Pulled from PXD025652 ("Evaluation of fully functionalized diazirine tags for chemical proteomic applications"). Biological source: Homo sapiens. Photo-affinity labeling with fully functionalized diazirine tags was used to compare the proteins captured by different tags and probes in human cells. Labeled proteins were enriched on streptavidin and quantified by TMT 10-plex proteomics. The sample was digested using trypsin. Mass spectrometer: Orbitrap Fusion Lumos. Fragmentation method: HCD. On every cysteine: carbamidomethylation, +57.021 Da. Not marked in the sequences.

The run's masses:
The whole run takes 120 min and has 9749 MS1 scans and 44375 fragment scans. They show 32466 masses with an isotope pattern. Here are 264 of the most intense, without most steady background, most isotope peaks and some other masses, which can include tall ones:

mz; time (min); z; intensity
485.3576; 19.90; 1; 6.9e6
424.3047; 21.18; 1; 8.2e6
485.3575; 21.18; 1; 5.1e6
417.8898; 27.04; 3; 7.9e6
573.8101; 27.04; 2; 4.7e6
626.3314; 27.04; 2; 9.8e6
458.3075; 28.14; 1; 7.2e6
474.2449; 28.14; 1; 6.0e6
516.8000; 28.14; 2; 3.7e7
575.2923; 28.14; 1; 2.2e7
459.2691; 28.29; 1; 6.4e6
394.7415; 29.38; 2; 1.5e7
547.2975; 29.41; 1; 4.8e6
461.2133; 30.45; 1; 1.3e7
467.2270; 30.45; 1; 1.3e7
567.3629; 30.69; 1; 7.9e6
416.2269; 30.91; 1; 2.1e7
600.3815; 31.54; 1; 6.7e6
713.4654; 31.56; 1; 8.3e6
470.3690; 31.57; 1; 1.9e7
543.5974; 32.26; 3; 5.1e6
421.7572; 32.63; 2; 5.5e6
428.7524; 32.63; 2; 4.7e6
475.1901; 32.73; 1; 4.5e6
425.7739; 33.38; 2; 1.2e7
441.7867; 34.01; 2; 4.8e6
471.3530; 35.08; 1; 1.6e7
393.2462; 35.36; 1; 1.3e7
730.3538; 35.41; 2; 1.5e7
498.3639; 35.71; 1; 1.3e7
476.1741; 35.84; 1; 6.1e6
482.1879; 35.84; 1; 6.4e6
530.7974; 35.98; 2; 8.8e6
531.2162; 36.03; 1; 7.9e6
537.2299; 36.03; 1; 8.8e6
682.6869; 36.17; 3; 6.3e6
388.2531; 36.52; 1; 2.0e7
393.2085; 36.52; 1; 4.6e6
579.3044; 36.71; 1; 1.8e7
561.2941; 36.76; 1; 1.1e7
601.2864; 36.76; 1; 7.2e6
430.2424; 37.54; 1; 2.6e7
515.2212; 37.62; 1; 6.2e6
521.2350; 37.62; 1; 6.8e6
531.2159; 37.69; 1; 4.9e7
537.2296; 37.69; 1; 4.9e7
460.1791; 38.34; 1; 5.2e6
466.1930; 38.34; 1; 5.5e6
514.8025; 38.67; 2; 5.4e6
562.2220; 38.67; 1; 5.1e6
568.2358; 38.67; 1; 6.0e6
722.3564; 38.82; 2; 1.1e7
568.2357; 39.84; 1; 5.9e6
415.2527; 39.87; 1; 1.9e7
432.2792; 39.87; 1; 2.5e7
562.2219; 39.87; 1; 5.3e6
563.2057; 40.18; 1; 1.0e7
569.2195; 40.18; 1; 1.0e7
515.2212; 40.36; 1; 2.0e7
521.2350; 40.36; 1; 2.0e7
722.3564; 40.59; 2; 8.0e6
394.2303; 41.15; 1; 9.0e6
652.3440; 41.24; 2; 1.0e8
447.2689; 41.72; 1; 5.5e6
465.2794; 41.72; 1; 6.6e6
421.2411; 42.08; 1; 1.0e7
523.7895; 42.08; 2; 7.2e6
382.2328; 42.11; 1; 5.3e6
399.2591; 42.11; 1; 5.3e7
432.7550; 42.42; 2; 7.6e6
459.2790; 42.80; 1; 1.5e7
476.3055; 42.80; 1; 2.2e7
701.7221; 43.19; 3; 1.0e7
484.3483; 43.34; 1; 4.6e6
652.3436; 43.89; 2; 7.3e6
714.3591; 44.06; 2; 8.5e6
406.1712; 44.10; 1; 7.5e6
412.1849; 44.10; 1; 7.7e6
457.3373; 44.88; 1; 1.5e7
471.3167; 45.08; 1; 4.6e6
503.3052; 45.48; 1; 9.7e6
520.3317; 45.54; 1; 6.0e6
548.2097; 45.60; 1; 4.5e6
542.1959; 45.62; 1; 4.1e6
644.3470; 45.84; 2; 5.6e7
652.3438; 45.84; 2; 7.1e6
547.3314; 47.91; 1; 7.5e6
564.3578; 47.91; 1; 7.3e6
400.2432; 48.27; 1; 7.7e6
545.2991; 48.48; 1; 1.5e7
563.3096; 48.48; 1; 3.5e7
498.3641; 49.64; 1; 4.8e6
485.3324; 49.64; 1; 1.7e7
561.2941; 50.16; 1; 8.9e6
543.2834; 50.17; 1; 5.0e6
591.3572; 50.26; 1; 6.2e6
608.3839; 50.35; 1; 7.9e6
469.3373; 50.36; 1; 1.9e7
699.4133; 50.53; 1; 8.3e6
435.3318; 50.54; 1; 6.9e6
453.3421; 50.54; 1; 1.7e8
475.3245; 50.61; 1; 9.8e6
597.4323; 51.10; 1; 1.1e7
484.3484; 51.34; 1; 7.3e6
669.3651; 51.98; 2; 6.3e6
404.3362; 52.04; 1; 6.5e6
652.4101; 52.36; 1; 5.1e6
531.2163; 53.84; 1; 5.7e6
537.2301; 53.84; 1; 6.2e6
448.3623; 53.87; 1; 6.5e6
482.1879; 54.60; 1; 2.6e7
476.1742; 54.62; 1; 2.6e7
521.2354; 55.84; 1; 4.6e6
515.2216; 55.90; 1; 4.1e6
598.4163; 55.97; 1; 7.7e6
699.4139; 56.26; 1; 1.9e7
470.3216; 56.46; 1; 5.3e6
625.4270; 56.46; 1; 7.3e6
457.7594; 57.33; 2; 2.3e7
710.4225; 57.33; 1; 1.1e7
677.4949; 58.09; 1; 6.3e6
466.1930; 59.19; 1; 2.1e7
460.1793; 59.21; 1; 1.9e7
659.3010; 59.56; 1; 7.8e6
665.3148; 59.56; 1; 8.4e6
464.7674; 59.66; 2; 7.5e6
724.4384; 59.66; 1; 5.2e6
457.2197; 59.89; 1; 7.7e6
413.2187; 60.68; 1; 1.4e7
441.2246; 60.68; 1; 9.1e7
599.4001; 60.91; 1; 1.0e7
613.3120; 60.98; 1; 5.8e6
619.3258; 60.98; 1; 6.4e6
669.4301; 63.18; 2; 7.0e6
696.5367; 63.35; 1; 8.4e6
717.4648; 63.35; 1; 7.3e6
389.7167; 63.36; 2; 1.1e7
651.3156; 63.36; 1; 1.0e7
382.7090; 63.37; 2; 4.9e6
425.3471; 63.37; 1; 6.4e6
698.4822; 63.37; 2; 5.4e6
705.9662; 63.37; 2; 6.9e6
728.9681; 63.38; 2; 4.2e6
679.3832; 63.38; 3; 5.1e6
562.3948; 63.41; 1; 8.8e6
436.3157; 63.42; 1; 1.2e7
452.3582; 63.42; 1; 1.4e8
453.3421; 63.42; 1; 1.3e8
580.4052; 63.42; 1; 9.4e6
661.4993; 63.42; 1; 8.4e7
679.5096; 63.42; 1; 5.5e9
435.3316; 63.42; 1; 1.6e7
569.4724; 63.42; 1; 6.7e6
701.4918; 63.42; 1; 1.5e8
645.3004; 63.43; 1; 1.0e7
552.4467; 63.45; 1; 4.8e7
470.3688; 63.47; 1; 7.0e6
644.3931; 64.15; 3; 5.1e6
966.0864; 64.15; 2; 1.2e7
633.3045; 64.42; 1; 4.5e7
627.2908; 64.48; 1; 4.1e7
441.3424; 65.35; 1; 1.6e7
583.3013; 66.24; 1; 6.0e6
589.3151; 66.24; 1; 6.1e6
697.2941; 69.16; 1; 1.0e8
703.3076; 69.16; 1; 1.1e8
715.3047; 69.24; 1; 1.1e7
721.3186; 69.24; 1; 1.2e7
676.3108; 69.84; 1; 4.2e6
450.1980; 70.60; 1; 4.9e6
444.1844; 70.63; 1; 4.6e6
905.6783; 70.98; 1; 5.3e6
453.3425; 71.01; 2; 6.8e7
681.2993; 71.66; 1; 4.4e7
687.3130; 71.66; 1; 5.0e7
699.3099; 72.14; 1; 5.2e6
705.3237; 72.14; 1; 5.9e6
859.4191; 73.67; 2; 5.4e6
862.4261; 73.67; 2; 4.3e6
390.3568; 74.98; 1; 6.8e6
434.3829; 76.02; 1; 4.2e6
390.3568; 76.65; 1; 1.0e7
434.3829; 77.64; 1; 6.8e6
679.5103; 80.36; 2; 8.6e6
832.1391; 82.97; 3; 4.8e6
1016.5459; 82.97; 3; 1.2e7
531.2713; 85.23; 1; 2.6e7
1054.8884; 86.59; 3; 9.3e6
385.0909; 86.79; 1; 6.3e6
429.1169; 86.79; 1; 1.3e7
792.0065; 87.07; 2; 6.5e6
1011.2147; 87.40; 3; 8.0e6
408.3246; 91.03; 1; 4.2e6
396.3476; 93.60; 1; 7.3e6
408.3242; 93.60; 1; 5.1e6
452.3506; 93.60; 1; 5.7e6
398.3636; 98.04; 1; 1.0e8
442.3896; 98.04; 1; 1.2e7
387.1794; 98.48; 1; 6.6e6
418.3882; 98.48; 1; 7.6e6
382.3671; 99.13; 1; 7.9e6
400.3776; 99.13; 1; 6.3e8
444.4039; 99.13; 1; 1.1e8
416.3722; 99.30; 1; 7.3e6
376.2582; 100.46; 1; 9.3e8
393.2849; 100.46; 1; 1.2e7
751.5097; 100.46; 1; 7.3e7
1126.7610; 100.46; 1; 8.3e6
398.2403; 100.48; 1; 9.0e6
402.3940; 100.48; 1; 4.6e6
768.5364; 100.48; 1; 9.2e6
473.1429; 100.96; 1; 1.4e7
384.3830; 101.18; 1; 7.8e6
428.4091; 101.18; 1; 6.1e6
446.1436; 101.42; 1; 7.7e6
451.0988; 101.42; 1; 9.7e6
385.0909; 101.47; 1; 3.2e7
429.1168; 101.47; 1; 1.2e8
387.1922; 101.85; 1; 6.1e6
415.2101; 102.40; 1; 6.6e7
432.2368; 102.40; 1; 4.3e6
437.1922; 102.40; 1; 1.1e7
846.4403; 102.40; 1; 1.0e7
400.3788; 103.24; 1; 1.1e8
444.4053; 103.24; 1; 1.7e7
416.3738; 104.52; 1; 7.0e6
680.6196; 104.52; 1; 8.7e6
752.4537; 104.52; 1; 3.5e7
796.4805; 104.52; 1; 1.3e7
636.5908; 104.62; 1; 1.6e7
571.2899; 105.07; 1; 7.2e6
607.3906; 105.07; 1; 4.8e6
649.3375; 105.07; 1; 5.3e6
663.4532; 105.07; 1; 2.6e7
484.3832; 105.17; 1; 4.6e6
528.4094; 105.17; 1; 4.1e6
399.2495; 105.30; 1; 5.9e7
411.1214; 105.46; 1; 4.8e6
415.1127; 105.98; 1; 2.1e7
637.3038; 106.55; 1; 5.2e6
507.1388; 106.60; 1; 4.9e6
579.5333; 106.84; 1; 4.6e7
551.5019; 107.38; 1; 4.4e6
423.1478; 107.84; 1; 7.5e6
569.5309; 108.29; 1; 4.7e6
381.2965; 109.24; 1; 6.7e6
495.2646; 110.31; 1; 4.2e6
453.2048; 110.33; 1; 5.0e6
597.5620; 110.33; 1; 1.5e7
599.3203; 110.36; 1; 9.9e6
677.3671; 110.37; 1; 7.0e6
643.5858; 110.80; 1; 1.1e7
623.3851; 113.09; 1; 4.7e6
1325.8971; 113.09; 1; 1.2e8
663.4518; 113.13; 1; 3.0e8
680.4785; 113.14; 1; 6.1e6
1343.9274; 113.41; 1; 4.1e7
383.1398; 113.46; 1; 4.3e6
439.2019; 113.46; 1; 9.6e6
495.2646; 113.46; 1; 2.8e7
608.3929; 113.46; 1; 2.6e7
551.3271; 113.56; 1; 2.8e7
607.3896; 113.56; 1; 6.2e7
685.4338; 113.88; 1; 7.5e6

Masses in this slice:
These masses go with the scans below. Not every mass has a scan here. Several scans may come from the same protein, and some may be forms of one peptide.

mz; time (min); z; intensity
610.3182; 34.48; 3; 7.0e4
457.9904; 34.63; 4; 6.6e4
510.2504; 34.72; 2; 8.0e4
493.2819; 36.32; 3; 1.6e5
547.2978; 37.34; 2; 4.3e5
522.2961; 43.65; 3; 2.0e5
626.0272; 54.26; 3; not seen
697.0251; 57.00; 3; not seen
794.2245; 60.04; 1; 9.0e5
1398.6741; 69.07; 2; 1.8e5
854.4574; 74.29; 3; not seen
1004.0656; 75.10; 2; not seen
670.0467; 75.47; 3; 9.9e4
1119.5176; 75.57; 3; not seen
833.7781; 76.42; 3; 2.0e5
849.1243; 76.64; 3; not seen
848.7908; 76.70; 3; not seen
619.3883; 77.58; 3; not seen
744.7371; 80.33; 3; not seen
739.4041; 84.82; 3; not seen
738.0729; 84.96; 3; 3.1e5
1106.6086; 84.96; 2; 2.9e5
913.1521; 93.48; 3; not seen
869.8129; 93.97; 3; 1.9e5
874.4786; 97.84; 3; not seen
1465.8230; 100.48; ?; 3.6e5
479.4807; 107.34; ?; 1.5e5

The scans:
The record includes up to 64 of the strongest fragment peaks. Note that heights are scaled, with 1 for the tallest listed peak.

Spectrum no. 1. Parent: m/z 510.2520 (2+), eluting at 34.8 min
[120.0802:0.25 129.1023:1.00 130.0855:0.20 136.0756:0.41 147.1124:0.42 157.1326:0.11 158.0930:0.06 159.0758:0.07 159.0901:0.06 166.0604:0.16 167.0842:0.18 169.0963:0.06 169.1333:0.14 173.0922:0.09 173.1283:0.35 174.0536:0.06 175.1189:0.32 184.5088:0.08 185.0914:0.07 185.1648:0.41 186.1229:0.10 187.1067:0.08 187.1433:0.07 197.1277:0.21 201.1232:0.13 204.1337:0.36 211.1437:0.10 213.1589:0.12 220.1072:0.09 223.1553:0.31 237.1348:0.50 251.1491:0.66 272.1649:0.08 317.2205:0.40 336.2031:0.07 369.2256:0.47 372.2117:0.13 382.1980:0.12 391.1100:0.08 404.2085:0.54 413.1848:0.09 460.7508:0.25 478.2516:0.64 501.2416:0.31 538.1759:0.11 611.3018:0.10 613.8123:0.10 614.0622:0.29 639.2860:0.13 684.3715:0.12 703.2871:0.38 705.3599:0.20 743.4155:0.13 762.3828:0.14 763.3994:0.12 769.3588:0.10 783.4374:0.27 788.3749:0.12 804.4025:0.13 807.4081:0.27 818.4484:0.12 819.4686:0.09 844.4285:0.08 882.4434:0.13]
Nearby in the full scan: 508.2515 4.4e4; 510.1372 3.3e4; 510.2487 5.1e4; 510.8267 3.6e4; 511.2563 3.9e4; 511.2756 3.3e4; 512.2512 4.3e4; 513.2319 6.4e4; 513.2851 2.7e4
Proposed sequence: HLM(ox)W(kyn)DLGK 0.90
Fragment assignments:
y1-H2O 129.1023
y1-NH3 130.0855
y1 147.1124
W immonium 159.0901
y2-H2O 186.1229
y2-NH3 187.1067
y2 204.1337
a2 223.1553
b2 251.1491
y3 317.2205
prec-CH4SO²⁺ 478.2516
prec-H2O²⁺ 501.2416
b5-CH4SO 639.2860
b5 703.2871
y6-CH4SO 705.3599
y6 769.3588
y7 882.4434

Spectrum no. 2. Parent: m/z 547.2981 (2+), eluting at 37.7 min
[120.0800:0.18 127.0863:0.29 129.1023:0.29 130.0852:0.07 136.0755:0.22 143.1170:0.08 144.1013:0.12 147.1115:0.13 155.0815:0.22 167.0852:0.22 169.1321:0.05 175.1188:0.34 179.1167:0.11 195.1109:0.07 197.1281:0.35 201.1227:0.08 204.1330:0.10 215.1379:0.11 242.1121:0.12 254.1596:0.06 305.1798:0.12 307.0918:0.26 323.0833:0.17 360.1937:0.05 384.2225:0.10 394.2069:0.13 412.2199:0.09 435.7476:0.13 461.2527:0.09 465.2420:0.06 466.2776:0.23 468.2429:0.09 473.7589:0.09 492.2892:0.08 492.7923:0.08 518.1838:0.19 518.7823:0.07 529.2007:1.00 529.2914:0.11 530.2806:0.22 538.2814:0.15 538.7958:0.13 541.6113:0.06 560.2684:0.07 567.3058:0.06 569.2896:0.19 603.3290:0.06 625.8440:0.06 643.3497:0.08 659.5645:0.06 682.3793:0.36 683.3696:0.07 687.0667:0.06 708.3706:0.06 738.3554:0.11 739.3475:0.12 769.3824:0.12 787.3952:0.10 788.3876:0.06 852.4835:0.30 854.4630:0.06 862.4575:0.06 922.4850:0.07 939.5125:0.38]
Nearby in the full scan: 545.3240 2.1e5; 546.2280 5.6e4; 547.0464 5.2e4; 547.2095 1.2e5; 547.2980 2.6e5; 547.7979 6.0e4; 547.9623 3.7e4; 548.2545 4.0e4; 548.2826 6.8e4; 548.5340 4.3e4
Proposed sequence: GPSGLLTYTGK 0.99
Fragment assignments:
a2 127.0863
y1-H2O 129.1023
y1-NH3 130.0852
Y immonium 136.0755
y1 147.1115
b2 155.0815
y2 204.1330
b3 242.1121
y3 305.1798
a5 384.2225
b5-H2O 394.2069
b5 412.2199
y9-H2O²⁺ 461.2527
y4 468.2429
y10²⁺ 518.7823
prec-H2O²⁺ 538.2814
y5 569.2896
y6 682.3793
y8 852.4835
y9-NH3 922.4850
y9 939.5125

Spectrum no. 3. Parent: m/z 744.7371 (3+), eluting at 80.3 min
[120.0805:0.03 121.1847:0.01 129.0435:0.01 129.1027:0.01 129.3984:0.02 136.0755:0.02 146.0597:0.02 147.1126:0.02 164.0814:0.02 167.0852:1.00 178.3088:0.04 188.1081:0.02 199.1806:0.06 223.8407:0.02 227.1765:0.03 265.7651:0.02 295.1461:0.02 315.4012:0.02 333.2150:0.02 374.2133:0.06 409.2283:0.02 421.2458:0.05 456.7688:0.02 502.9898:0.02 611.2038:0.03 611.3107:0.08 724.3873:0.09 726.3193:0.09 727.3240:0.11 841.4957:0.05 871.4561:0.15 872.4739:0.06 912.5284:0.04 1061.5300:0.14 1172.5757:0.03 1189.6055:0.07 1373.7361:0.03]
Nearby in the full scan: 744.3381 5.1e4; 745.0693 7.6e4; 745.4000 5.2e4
Proposed sequence: IIM(ox)IGTLTALQW(kyn)FIYDSVK 0.90
Fragment assignments:
F immonium 120.0805
y1-H2O 129.1027
Y immonium 136.0755
y1 147.1126
a2 199.1806
b2 227.1765
y3 333.2150
b3 374.2133
y5 611.3107
y6 724.3873
b8-H2O 841.4957
y7 871.4561
b9-H2O 912.5284
y8 1061.5300
y9-NH3 1172.5757
y9 1189.6055
y11 1373.7361

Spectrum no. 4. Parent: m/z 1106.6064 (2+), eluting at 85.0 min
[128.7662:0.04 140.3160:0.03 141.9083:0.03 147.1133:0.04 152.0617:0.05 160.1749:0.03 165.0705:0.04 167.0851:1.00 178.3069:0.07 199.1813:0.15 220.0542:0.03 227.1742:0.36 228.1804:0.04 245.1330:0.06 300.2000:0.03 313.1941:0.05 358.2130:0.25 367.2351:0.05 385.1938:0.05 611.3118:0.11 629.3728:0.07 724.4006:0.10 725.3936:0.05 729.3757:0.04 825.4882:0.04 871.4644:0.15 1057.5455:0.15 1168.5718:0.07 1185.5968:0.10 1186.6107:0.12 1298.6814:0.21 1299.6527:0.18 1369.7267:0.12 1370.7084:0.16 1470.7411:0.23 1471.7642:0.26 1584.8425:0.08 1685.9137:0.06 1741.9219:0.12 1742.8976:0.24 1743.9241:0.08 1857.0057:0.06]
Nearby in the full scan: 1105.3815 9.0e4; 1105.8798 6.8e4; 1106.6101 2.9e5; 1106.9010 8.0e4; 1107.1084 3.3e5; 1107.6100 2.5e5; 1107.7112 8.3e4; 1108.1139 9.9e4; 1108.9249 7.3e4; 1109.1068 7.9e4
Against scan 3, this peptide measures about 19.99 Da lighter. The peaks in common include that scan's b2, y1, y5, y6 and y7.
Proposed sequence: IIMIGTLTALQWFIYDSVK 0.99
Fragment assignments:
y1 147.1133
a2 199.1813
b2 227.1742
b2 isotope 228.1804
int. IM 245.1330
b3 358.2130
y5 611.3118
b6 629.3728
y6 724.4006
b8-H2O 825.4882
y7 871.4644
y8 1057.5455
y9-NH3 1168.5718
y9 1185.5968
y10 1298.6814
y11 1369.7267
y12 1470.7411
y15 1741.9219

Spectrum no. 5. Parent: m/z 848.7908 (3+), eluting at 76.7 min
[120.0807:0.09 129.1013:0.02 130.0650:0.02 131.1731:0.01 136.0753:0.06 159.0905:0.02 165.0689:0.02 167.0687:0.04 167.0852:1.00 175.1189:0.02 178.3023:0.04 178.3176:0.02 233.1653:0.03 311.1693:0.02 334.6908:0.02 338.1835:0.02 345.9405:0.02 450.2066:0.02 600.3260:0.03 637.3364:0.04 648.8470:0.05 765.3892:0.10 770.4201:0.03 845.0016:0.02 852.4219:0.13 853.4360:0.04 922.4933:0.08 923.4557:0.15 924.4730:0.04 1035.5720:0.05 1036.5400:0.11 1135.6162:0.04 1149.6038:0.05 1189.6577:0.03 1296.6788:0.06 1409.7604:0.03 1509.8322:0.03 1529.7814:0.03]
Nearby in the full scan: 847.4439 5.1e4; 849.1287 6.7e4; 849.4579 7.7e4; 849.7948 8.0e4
Proposed sequence: MYSRTVAIIGGFLVLASGAGELYR 0.99
Fragment assignments:
F immonium 120.0807
Y immonium 136.0753
y1 175.1189
y2 338.1835
y5 637.3364
b12²⁺ 648.8470
y7 765.3892
y8 852.4219
b8 922.4933
y9 923.4557
b9 1035.5720
y10 1036.5400
y11 1135.6162
b11 1149.6038
b12 1296.6788
b13 1409.7604
y15 1509.8322

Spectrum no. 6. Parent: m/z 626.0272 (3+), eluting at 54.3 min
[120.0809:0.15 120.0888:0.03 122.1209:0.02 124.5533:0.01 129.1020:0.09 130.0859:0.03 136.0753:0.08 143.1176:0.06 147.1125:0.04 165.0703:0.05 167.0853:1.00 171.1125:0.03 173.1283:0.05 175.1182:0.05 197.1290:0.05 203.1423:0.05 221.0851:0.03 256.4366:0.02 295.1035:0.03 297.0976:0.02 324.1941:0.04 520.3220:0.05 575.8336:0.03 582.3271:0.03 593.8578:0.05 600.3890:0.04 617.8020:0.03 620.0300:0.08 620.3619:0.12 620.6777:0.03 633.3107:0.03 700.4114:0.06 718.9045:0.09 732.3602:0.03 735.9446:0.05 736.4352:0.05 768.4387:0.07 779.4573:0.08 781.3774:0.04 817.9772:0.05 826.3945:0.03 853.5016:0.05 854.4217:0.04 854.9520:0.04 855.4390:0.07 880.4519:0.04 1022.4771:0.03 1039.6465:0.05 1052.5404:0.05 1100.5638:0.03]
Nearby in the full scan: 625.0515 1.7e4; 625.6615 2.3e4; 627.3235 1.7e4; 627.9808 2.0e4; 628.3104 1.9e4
Proposed sequence: QLVVSYFPDKVALLQR 0.90
Fragment assignments:
F immonium 120.0809
Y immonium 136.0753
y1 175.1182
b3-NH3 324.1941
y9²⁺ 520.3220
y10²⁺ 593.8578
y5 600.3890
prec-H2O³⁺ 620.0300
prec-NH3³⁺ 620.3619
y12²⁺ 718.9045
y13²⁺ 768.4387
y14²⁺ 817.9772
y9 1039.6465

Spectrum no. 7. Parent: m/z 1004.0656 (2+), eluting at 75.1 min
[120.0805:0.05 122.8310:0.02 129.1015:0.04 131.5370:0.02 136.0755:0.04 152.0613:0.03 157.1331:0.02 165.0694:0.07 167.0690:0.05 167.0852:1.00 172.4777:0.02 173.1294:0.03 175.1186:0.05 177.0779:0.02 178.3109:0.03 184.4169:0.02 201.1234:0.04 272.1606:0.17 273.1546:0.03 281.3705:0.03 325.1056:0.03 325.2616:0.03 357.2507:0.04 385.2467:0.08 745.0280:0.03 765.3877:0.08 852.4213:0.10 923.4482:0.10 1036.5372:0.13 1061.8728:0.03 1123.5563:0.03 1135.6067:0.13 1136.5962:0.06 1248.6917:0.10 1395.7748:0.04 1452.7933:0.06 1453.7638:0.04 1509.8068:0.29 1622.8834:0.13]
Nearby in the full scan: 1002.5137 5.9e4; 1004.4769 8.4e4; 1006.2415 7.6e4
Relative to scan 5, this peptide measures about 537.23 Da lighter. The peaks in common include that scan's y1, y7, y8, y9, y10, y11 and y15.
Proposed sequence: TVAIIGGFLVLASGAGELYR 0.99
Fragment assignments:
F immonium 120.0805
Y immonium 136.0755
a2 173.1294
y1 175.1186
b2 201.1234
b3 272.1606
a4 357.2507
b4 385.2467
y7 765.3877
y8 852.4213
y9 923.4482
y10 1036.5372
y11 1135.6067
y12 1248.6917
y13 1395.7748
y14 1452.7933
y15 1509.8068
y16 1622.8834

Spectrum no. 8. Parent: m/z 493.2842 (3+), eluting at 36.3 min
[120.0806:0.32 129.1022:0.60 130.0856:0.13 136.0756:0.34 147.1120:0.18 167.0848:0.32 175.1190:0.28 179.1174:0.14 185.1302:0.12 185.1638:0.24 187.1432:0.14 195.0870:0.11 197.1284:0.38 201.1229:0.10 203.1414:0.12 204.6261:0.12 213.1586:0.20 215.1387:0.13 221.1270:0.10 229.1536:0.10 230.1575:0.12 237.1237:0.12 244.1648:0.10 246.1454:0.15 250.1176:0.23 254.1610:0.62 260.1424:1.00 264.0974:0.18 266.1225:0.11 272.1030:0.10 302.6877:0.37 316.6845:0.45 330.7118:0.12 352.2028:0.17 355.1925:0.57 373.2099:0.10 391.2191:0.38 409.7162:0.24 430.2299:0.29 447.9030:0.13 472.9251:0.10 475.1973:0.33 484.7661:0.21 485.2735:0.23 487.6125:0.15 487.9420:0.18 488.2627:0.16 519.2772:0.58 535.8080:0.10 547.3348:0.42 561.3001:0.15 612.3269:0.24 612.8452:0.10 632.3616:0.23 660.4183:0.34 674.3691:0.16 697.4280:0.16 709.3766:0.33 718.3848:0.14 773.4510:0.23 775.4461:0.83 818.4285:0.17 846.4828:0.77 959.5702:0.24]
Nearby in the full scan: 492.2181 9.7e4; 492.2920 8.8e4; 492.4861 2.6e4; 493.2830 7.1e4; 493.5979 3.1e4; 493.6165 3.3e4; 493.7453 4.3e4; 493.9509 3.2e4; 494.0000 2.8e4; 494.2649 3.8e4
Proposed sequence: RPHQIADLFRPK 0.99
Fragment assignments:
F immonium 120.0806
y1-H2O 129.1022
y1-NH3 130.0856
y1 147.1120
int. IA 185.1302
y2 244.1648
b2 254.1610
b4²⁺ 260.1424
int. HQ 266.1225
b5²⁺ 316.6845
y5²⁺ 330.7118
b6²⁺ 352.2028
b3-H2O 373.2099
b3 391.2191
b7²⁺ 409.7162
prec-NH3³⁺ 487.6125
prec-NH3³⁺ isotope 487.9420
b4 519.2772
y9-NH3²⁺ 535.8080
y4 547.3348
y10²⁺ 612.8452
b5 632.3616
y5 660.4183
y6 775.4461
b7 818.4285
y7 846.4828
y8 959.5702

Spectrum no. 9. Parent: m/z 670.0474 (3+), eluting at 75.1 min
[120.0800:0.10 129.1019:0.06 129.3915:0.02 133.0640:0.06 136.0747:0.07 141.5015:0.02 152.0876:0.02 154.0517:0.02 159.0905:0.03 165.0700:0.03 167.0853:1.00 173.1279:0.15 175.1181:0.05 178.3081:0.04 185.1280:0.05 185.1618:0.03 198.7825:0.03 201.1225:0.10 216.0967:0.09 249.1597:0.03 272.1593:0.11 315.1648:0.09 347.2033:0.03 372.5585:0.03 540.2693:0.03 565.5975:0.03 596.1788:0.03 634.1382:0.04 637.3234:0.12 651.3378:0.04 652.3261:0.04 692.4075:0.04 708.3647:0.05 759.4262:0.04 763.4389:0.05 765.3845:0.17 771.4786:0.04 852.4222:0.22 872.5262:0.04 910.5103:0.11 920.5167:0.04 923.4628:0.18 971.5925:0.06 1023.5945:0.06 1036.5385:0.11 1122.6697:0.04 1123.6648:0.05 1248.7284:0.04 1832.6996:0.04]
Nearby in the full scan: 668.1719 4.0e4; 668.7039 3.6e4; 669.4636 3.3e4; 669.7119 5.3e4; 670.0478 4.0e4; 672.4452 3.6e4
Proposed sequence: TVAIIGGFLVLASGAGELYR at M+1 0.99
Fragment assignments:
F immonium 120.0800
Y immonium 136.0747
a2 173.1279
y1 175.1181
b2 201.1225
int. ASG 216.0967
b3 272.1593
y5 637.3234
y6 708.3647
b8 759.4262
y7 765.3845
y8 852.4222
b9 872.5262
y9 923.4628
b10 971.5925
y10 1036.5385

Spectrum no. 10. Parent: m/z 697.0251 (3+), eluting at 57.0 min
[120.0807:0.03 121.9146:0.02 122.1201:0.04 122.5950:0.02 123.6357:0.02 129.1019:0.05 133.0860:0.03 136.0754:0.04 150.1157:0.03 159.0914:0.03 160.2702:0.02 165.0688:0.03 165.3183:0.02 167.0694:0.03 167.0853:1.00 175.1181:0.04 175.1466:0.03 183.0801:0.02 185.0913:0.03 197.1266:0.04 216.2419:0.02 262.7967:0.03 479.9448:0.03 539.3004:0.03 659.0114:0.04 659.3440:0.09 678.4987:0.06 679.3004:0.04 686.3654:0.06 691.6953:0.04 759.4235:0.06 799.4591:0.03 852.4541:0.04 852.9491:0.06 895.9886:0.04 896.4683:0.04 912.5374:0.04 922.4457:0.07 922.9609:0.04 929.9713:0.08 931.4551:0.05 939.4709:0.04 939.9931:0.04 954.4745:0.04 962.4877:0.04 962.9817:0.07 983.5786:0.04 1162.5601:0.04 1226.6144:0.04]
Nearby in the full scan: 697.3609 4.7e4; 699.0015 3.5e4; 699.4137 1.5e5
Proposed sequence: GGPSSWGYVSQALLFHQVR 0.99
Fragment assignments:
F immonium 120.0807
Y immonium 136.0754
W immonium 159.0914
y1 175.1181
y4 539.3004
y17³⁺ 659.0114
y5 686.3654
y13²⁺ 759.4235
y6 799.4591
y14²⁺ 852.4541
y14²⁺ isotope 852.9491
y7 912.5374
y16²⁺ 939.4709
y8 983.5786

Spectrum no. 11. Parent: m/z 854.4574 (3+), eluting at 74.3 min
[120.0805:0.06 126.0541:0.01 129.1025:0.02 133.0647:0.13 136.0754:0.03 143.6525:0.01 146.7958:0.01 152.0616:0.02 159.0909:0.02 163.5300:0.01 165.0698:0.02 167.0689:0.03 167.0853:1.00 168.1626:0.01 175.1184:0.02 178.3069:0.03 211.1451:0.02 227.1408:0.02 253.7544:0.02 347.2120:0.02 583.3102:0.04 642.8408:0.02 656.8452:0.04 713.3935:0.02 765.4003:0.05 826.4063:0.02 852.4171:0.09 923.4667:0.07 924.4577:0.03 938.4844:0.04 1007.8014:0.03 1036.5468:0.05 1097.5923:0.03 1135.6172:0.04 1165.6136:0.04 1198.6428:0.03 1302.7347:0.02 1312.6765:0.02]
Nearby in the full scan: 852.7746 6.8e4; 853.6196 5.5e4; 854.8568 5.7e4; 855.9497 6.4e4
Proposed sequence: M(ox)YSRTVAIIGGFLVLASGAGELYR at M+1 0.90
Fragment assignments:
F immonium 120.0805
Y immonium 136.0754
y1 175.1184
b11²⁺ 583.3102
b12²⁺ 656.8452
b13²⁺ 713.3935
y7 765.4003
y8 852.4171
y9 923.4667
b8 938.4844
y10 1036.5468
y11 1135.6172
b11 1165.6136
y23-NH3²⁺ 1198.6428
b12 1312.6765

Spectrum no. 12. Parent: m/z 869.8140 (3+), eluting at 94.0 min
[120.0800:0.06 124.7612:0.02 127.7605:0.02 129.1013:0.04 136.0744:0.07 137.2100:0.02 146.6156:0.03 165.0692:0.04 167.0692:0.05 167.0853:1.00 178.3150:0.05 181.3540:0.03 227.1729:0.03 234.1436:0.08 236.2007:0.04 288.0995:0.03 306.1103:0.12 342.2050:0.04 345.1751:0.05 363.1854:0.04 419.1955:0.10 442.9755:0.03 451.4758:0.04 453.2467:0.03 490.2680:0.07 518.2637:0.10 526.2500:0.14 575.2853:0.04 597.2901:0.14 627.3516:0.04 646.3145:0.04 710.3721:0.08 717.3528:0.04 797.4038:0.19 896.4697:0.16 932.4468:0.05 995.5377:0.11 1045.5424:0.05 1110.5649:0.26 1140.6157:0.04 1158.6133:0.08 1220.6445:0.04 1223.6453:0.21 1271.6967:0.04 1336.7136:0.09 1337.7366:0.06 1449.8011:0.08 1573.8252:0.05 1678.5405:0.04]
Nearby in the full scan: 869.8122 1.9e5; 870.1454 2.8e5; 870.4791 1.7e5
Proposed sequence: GTM(ox)IVGAATGGILLLLDVVSLAYESK 0.99
Fragment assignments:
y1-H2O 129.1013
Y immonium 136.0744
int. IL 227.1729
y2 234.1436
b3-H2O 288.0995
b3 306.1103
y3-H2O 345.1751
y3 363.1854
b4 419.1955
a5 490.2680
b5 518.2637
y4 526.2500
b6 575.2853
y5 597.2901
b7 646.3145
y6 710.3721
b8 717.3528
y7 797.4038
y8 896.4697
b11 932.4468
y9 995.5377
b12 1045.5424
y10 1110.5649
b13-H2O 1140.6157
b13 1158.6133
y11 1223.6453
b14 1271.6967
y12 1336.7136
y13 1449.8011

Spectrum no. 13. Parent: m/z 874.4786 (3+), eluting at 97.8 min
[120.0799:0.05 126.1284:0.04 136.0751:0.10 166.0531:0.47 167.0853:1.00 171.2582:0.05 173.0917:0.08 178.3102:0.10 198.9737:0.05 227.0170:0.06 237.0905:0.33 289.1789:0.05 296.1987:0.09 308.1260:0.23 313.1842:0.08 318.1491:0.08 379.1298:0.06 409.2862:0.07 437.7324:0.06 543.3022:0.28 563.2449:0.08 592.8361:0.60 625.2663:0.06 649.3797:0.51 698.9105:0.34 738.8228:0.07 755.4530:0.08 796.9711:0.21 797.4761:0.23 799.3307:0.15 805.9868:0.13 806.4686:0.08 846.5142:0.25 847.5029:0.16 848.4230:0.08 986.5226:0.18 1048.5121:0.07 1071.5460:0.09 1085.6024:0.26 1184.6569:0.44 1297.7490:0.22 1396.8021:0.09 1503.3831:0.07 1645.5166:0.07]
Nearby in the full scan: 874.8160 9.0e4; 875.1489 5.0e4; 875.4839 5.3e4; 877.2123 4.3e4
Proposed sequence: IPQLYQSGVVVLVLTVLSSM(ox)GLAAM(ox) 0.90
Fragment assignments:
Y immonium 136.0751
y1 166.0531
y2-CH4SO 173.0917
y2 237.0905
y3 308.1260
int. GLAA 313.1842
int. M(ox)GL 318.1491
int. SSM(ox)G 379.1298
y6 625.2663
y8 799.3307
b9 986.5226
b10 1085.6024
b11 1184.6569
b12 1297.7490
b13 1396.8021

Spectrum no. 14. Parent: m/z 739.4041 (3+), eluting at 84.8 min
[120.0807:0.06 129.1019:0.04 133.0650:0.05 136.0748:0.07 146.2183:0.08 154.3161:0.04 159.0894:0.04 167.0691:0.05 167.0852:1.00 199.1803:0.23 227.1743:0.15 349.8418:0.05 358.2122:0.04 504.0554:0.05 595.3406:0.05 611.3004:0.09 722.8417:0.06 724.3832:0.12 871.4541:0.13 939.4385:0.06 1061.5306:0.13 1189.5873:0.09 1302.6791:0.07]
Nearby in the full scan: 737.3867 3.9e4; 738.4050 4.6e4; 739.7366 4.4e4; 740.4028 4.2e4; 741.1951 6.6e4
Proposed sequence: IIMIGTLTALQW(kyn)FIYDSVK 0.40
Fragment assignments:
F immonium 120.0807
y1-H2O 129.1019
Y immonium 136.0748
W immonium 159.0894
a2 199.1803
b2 227.1743
b3 358.2122
y5 611.3004
y6 724.3832
y7 871.4541
y8 1061.5306
y9 1189.5873
y10 1302.6791

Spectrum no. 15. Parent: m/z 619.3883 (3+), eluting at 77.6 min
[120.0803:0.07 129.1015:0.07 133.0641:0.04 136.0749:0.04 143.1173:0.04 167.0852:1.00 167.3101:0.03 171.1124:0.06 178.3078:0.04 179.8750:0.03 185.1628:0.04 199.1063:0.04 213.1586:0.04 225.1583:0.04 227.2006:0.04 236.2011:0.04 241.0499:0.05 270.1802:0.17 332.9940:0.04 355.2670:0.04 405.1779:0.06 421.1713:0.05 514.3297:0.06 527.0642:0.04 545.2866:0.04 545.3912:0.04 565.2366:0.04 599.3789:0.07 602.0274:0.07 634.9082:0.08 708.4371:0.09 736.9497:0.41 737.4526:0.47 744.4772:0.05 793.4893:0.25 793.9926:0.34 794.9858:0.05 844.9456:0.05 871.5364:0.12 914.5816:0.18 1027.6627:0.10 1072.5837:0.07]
Proposed sequence: LGVIGFAGLIGLLLARGSK at M+1 0.99
Fragment assignments:
F immonium 120.0803
y1-H2O 129.1015
a2 143.1173
b2 171.1124
b3 270.1802
y10²⁺ 514.3297
y12²⁺ 599.3789
y13²⁺ 634.9082
y14²⁺ 708.4371
y15²⁺ 736.9497
y15²⁺ isotope 737.4526
y7 744.4772
y16²⁺ 793.4893
y16²⁺ isotope 793.9926
y18²⁺ 871.5364
y9 914.5816
y10 1027.6627

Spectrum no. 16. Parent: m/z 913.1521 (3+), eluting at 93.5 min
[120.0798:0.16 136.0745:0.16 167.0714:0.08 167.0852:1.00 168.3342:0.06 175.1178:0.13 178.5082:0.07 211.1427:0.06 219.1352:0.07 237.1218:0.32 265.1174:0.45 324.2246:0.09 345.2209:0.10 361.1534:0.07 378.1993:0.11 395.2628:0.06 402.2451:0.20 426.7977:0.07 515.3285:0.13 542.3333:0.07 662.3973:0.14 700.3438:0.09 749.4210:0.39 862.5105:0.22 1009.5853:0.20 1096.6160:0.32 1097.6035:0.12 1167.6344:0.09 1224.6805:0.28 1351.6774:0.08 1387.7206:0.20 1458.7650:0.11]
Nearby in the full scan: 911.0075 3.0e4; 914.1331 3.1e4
Proposed sequence: TYIPILAFTQMAYGASFLSFLGGIR 0.99
Fragment assignments:
F immonium 120.0798
Y immonium 136.0745
y1 175.1178
int. IP 211.1427
a2 237.1218
b2 265.1174
int. IPI 324.2246
y3 345.2209
int. TQM 361.1534
b3 378.1993
int. PILA 395.2628
y4 402.2451
y5 515.3285
int. PILAF 542.3333
y6 662.3973
y7 749.4210
y8 862.5105
y9 1009.5853
y10 1096.6160
y11 1167.6344
y12 1224.6805
y13 1387.7206
y14 1458.7650

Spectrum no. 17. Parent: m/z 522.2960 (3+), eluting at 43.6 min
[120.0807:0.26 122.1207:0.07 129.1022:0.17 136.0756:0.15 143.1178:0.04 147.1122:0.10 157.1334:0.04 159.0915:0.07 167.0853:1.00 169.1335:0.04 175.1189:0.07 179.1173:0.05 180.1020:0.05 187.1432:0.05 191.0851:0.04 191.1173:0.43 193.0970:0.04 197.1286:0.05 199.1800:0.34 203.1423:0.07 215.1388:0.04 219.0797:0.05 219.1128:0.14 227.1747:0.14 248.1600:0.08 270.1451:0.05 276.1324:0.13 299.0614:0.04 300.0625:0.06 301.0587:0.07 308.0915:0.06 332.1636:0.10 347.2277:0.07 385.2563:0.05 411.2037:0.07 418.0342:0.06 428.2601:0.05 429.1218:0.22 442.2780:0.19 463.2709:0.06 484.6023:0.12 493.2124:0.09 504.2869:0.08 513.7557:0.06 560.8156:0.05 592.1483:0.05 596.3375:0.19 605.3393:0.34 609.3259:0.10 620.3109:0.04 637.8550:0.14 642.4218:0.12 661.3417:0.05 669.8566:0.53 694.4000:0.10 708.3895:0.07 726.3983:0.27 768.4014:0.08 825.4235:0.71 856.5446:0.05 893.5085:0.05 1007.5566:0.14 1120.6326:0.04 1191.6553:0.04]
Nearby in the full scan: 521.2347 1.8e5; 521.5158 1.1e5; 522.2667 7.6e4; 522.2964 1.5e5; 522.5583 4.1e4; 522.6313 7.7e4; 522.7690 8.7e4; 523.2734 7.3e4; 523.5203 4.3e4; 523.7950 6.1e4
Proposed sequence: ILM(ox)AINGKVFDVTK 0.99
Fragment assignments:
F immonium 120.0807
y1-H2O 129.1022
y1 147.1122
a2 199.1800
b2 227.1747
y2 248.1600
int. LM(ox)A 332.1636
y3 347.2277
y13³⁺ 484.6023
y10²⁺ 560.8156
y11²⁺ 596.3375
y5 609.3259
y12-CH4SO²⁺ 637.8550
y12-NH3²⁺ 661.3417
y12²⁺ 669.8566
y13-CH4SO²⁺ 694.4000
y6 708.3895
y13²⁺ 726.3983
y8 893.5085
y9 1007.5566
y10 1120.6326
Looks chimeric with: AFGYYGPLR, charge 2, m/z 522.27; its peaks: y1 175.1189, b2 219.1128, b3 276.1324, y3 385.2563, y4 442.2780, y5 605.3393, y6 768.4014, y7 825.4235

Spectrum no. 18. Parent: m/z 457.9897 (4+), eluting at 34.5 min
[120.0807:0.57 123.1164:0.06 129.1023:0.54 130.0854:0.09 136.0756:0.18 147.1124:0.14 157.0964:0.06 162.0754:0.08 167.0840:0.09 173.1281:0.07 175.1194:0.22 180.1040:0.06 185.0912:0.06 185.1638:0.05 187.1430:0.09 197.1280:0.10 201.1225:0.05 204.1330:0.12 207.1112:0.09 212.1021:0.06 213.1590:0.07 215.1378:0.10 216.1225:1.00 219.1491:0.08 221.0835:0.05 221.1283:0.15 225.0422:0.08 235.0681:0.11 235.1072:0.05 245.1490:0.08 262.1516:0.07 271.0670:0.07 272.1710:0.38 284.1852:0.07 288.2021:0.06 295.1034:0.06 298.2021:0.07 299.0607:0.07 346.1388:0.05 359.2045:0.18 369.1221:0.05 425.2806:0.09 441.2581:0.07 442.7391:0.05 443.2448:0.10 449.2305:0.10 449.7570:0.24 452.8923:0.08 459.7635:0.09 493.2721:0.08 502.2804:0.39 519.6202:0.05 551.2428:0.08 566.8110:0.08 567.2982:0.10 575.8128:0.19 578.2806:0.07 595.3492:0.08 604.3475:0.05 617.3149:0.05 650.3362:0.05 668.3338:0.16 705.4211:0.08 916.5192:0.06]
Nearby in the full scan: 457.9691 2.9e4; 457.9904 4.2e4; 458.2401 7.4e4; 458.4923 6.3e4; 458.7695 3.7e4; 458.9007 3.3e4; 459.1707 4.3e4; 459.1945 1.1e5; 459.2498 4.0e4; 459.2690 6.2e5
Proposed sequence: LTFDTTFSPNTGKKSGK 0.99
Fragment assignments:
F immonium 120.0807
y1-H2O 129.1023
y1-NH3 130.0854
y1 147.1124
a2 187.1430
b2-H2O 197.1280
y2 204.1330
b2 215.1378
y9-H2O²⁺ 449.7570
y10-H2O²⁺ 493.2721
y10²⁺ 502.2804
y11-H2O²⁺ 566.8110
y11-NH3²⁺ 567.2982
y11²⁺ 575.8128
b5 578.2806
y7 705.4211
y9 916.5192

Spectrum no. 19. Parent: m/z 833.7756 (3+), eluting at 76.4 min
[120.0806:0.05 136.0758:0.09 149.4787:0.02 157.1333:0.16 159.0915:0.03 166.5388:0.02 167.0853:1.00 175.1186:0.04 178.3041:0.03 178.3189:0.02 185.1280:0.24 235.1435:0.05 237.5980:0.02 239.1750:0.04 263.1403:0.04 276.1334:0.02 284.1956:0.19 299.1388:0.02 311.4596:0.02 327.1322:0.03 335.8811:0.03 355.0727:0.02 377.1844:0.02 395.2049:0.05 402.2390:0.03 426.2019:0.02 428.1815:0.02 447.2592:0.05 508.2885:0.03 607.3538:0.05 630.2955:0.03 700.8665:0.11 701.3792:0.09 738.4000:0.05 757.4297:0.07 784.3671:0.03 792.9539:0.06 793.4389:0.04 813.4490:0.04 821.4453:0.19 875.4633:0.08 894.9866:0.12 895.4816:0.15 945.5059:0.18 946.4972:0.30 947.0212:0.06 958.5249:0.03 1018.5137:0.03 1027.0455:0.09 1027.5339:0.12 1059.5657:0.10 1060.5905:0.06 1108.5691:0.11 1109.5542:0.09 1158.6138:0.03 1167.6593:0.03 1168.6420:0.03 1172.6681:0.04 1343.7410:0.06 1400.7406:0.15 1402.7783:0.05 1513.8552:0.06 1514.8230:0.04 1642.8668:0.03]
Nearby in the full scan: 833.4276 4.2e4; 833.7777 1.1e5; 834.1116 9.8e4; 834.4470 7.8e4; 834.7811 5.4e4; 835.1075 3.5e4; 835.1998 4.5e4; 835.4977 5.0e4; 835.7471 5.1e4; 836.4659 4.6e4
Proposed sequence: ALVYYTFGALGGNLIAHMVLGYR 0.99
Fragment assignments:
F immonium 120.0806
Y immonium 136.0758
a2 157.1333
y1 175.1186
b2 185.1280
int. VY-CO 235.1435
int. VY 263.1403
int. FGA 276.1334
b3 284.1956
int. YY-CO 299.1388
int. YY 327.1322
int. TFGA 377.1844
y3 395.2049
int. VYY 426.2019
int. YYT 428.1815
b4 447.2592
y4 508.2885
y5 607.3538
y13²⁺ 700.8665
y6 738.4000
y14²⁺ 757.4297
y16²⁺ 821.4453
y7 875.4633
y17²⁺ 894.9866
y17²⁺ isotope 895.4816
y18²⁺ 945.5059
y8 946.4972
y19-NH3²⁺ 1018.5137
y19²⁺ 1027.0455
y9 1059.5657
y20²⁺ 1108.5691
y10 1172.6681
y12 1343.7410
y13 1400.7406
y14 1513.8552

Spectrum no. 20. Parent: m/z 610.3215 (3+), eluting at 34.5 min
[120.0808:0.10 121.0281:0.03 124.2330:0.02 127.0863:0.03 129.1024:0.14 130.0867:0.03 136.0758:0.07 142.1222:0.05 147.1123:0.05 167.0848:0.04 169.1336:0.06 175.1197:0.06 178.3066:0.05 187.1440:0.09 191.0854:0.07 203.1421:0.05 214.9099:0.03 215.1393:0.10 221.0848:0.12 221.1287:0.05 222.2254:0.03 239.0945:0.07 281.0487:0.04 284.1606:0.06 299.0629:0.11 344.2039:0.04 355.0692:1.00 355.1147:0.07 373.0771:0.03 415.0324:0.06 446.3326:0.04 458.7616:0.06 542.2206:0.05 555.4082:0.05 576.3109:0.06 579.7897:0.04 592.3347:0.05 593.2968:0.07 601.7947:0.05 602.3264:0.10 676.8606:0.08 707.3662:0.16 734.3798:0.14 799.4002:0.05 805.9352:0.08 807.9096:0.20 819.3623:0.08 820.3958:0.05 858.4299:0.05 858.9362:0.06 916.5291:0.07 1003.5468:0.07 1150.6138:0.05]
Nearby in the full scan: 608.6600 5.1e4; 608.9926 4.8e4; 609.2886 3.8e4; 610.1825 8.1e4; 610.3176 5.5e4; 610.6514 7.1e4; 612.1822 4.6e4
The same neutral mass as scan 18, in a different charge state and at about the same time. The peaks in common include that scan's b2, y1 and y9.
Proposed sequence: LTFDTTFSPNTGKKSGK 0.99
Fragment assignments:
F immonium 120.0808
y1-H2O 129.1024
y1-NH3 130.0867
y1 147.1123
a2 187.1440
b2 215.1393
y9²⁺ 458.7616
y13²⁺ 676.8606
y14²⁺ 734.3798
y15-NH3²⁺ 799.4002
y15²⁺ 807.9096
y16²⁺ 858.4299
y16²⁺ isotope 858.9362
y9 916.5291
y10 1003.5468
y11 1150.6138

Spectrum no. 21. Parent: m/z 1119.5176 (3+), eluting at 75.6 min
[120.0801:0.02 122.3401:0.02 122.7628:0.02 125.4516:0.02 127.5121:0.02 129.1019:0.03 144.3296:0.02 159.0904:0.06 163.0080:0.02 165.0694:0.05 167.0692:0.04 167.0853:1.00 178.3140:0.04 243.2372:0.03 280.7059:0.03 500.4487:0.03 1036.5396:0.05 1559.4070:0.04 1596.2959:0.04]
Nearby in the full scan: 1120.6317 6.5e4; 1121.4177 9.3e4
Proposed sequence: not identified

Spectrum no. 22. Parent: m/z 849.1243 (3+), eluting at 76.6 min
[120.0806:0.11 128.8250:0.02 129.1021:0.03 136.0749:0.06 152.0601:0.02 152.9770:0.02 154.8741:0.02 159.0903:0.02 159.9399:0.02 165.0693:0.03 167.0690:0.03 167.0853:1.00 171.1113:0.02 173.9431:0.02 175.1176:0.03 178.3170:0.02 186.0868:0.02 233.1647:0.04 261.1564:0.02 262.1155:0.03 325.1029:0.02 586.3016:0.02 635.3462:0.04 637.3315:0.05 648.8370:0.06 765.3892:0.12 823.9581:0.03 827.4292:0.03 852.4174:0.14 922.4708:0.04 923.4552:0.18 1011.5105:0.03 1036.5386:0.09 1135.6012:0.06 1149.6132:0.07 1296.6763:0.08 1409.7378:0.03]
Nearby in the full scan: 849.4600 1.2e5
Proposed sequence: MYSRTVAIIGGFLVLASGAGELYR at M+1 0.90
Fragment assignments:
F immonium 120.0806
Y immonium 136.0749
int. VA 171.1113
y1 175.1176
int. GAG 186.0868
int. FL-CO 233.1647
int. FL 261.1564
int. GGF 262.1155
y5 637.3315
b12²⁺ 648.8370
y7 765.3892
y8 852.4174
b8 922.4708
y9 923.4552
y10 1036.5386
y11 1135.6012
b11 1149.6132
b12 1296.6763
b13 1409.7378

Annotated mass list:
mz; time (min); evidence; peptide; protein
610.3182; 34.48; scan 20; LTFDTTFSPNTGKKSGK; VDAC2
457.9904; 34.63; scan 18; LTFDTTFSPNTGKKSGK; VDAC2
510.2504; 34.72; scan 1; HLM(ox)W(kyn)DLGK; SDHC
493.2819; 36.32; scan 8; RPHQIADLFRPK; MTARC1
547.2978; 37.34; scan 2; GPSGLLTYTGK; CYB5R1
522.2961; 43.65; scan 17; ILM(ox)AINGKVFDVTK; PGRMC1
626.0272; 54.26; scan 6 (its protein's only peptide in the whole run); QLVVSYFPDKVALLQR; TMEM41A (rests on one peptide)
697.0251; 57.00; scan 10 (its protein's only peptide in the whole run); GGPSSWGYVSQALLFHQVR; SLC12A9 (rests on one peptide)
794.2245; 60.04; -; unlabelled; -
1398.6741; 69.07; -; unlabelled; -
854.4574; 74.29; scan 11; M(ox)YSRTVAIIGGFLVLASGAGELYR at M+1; TMEM101
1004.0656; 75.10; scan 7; TVAIIGGFLVLASGAGELYR; TMEM101
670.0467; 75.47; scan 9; TVAIIGGFLVLASGAGELYR at M+1; TMEM101
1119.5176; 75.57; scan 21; unlabelled; -
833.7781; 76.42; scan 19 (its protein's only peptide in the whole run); ALVYYTFGALGGNLIAHMVLGYR; SEL1L (rests on one peptide)
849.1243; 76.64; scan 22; MYSRTVAIIGGFLVLASGAGELYR at M+1; TMEM101
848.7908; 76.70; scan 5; MYSRTVAIIGGFLVLASGAGELYR; TMEM101
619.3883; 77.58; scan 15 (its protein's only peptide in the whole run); LGVIGFAGLIGLLLARGSK at M+1; APOO (rests on one peptide)
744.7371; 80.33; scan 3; IIM(ox)IGTLTALQW(kyn)FIYDSVK; SLC25A3
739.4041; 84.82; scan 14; IIMIGTLTALQW(kyn)FIYDSVK (only a guess); SLC25A3, if the peptide is right
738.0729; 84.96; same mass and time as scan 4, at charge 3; IIMIGTLTALQWFIYDSVK; SLC25A3
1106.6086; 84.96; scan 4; IIMIGTLTALQWFIYDSVK; SLC25A3
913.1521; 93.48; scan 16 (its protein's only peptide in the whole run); TYIPILAFTQMAYGASFLSFLGGIR; TMEM69 (rests on one peptide)
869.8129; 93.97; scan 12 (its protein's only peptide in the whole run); GTM(ox)IVGAATGGILLLLDVVSLAYESK; APOL2 (rests on one peptide)
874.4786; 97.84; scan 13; IPQLYQSGVVVLVLTVLSSM(ox)GLAAM(ox); SDHC
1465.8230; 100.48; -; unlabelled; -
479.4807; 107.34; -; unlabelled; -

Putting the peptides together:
- Scans 1 and 13: 2 peptides of Succinate dehydrogenase cytochrome b560 subunit, mitochondrial (SDHC, Q99643). These scans cover residues 134-141 and 145-169 of its 169 residues.
- Scans 5, 7, 9, 11 and 22: 2 peptides of Transmembrane protein 101 (TMEM101, Q96IK0). These scans cover residues 109-132 of its 257 residues.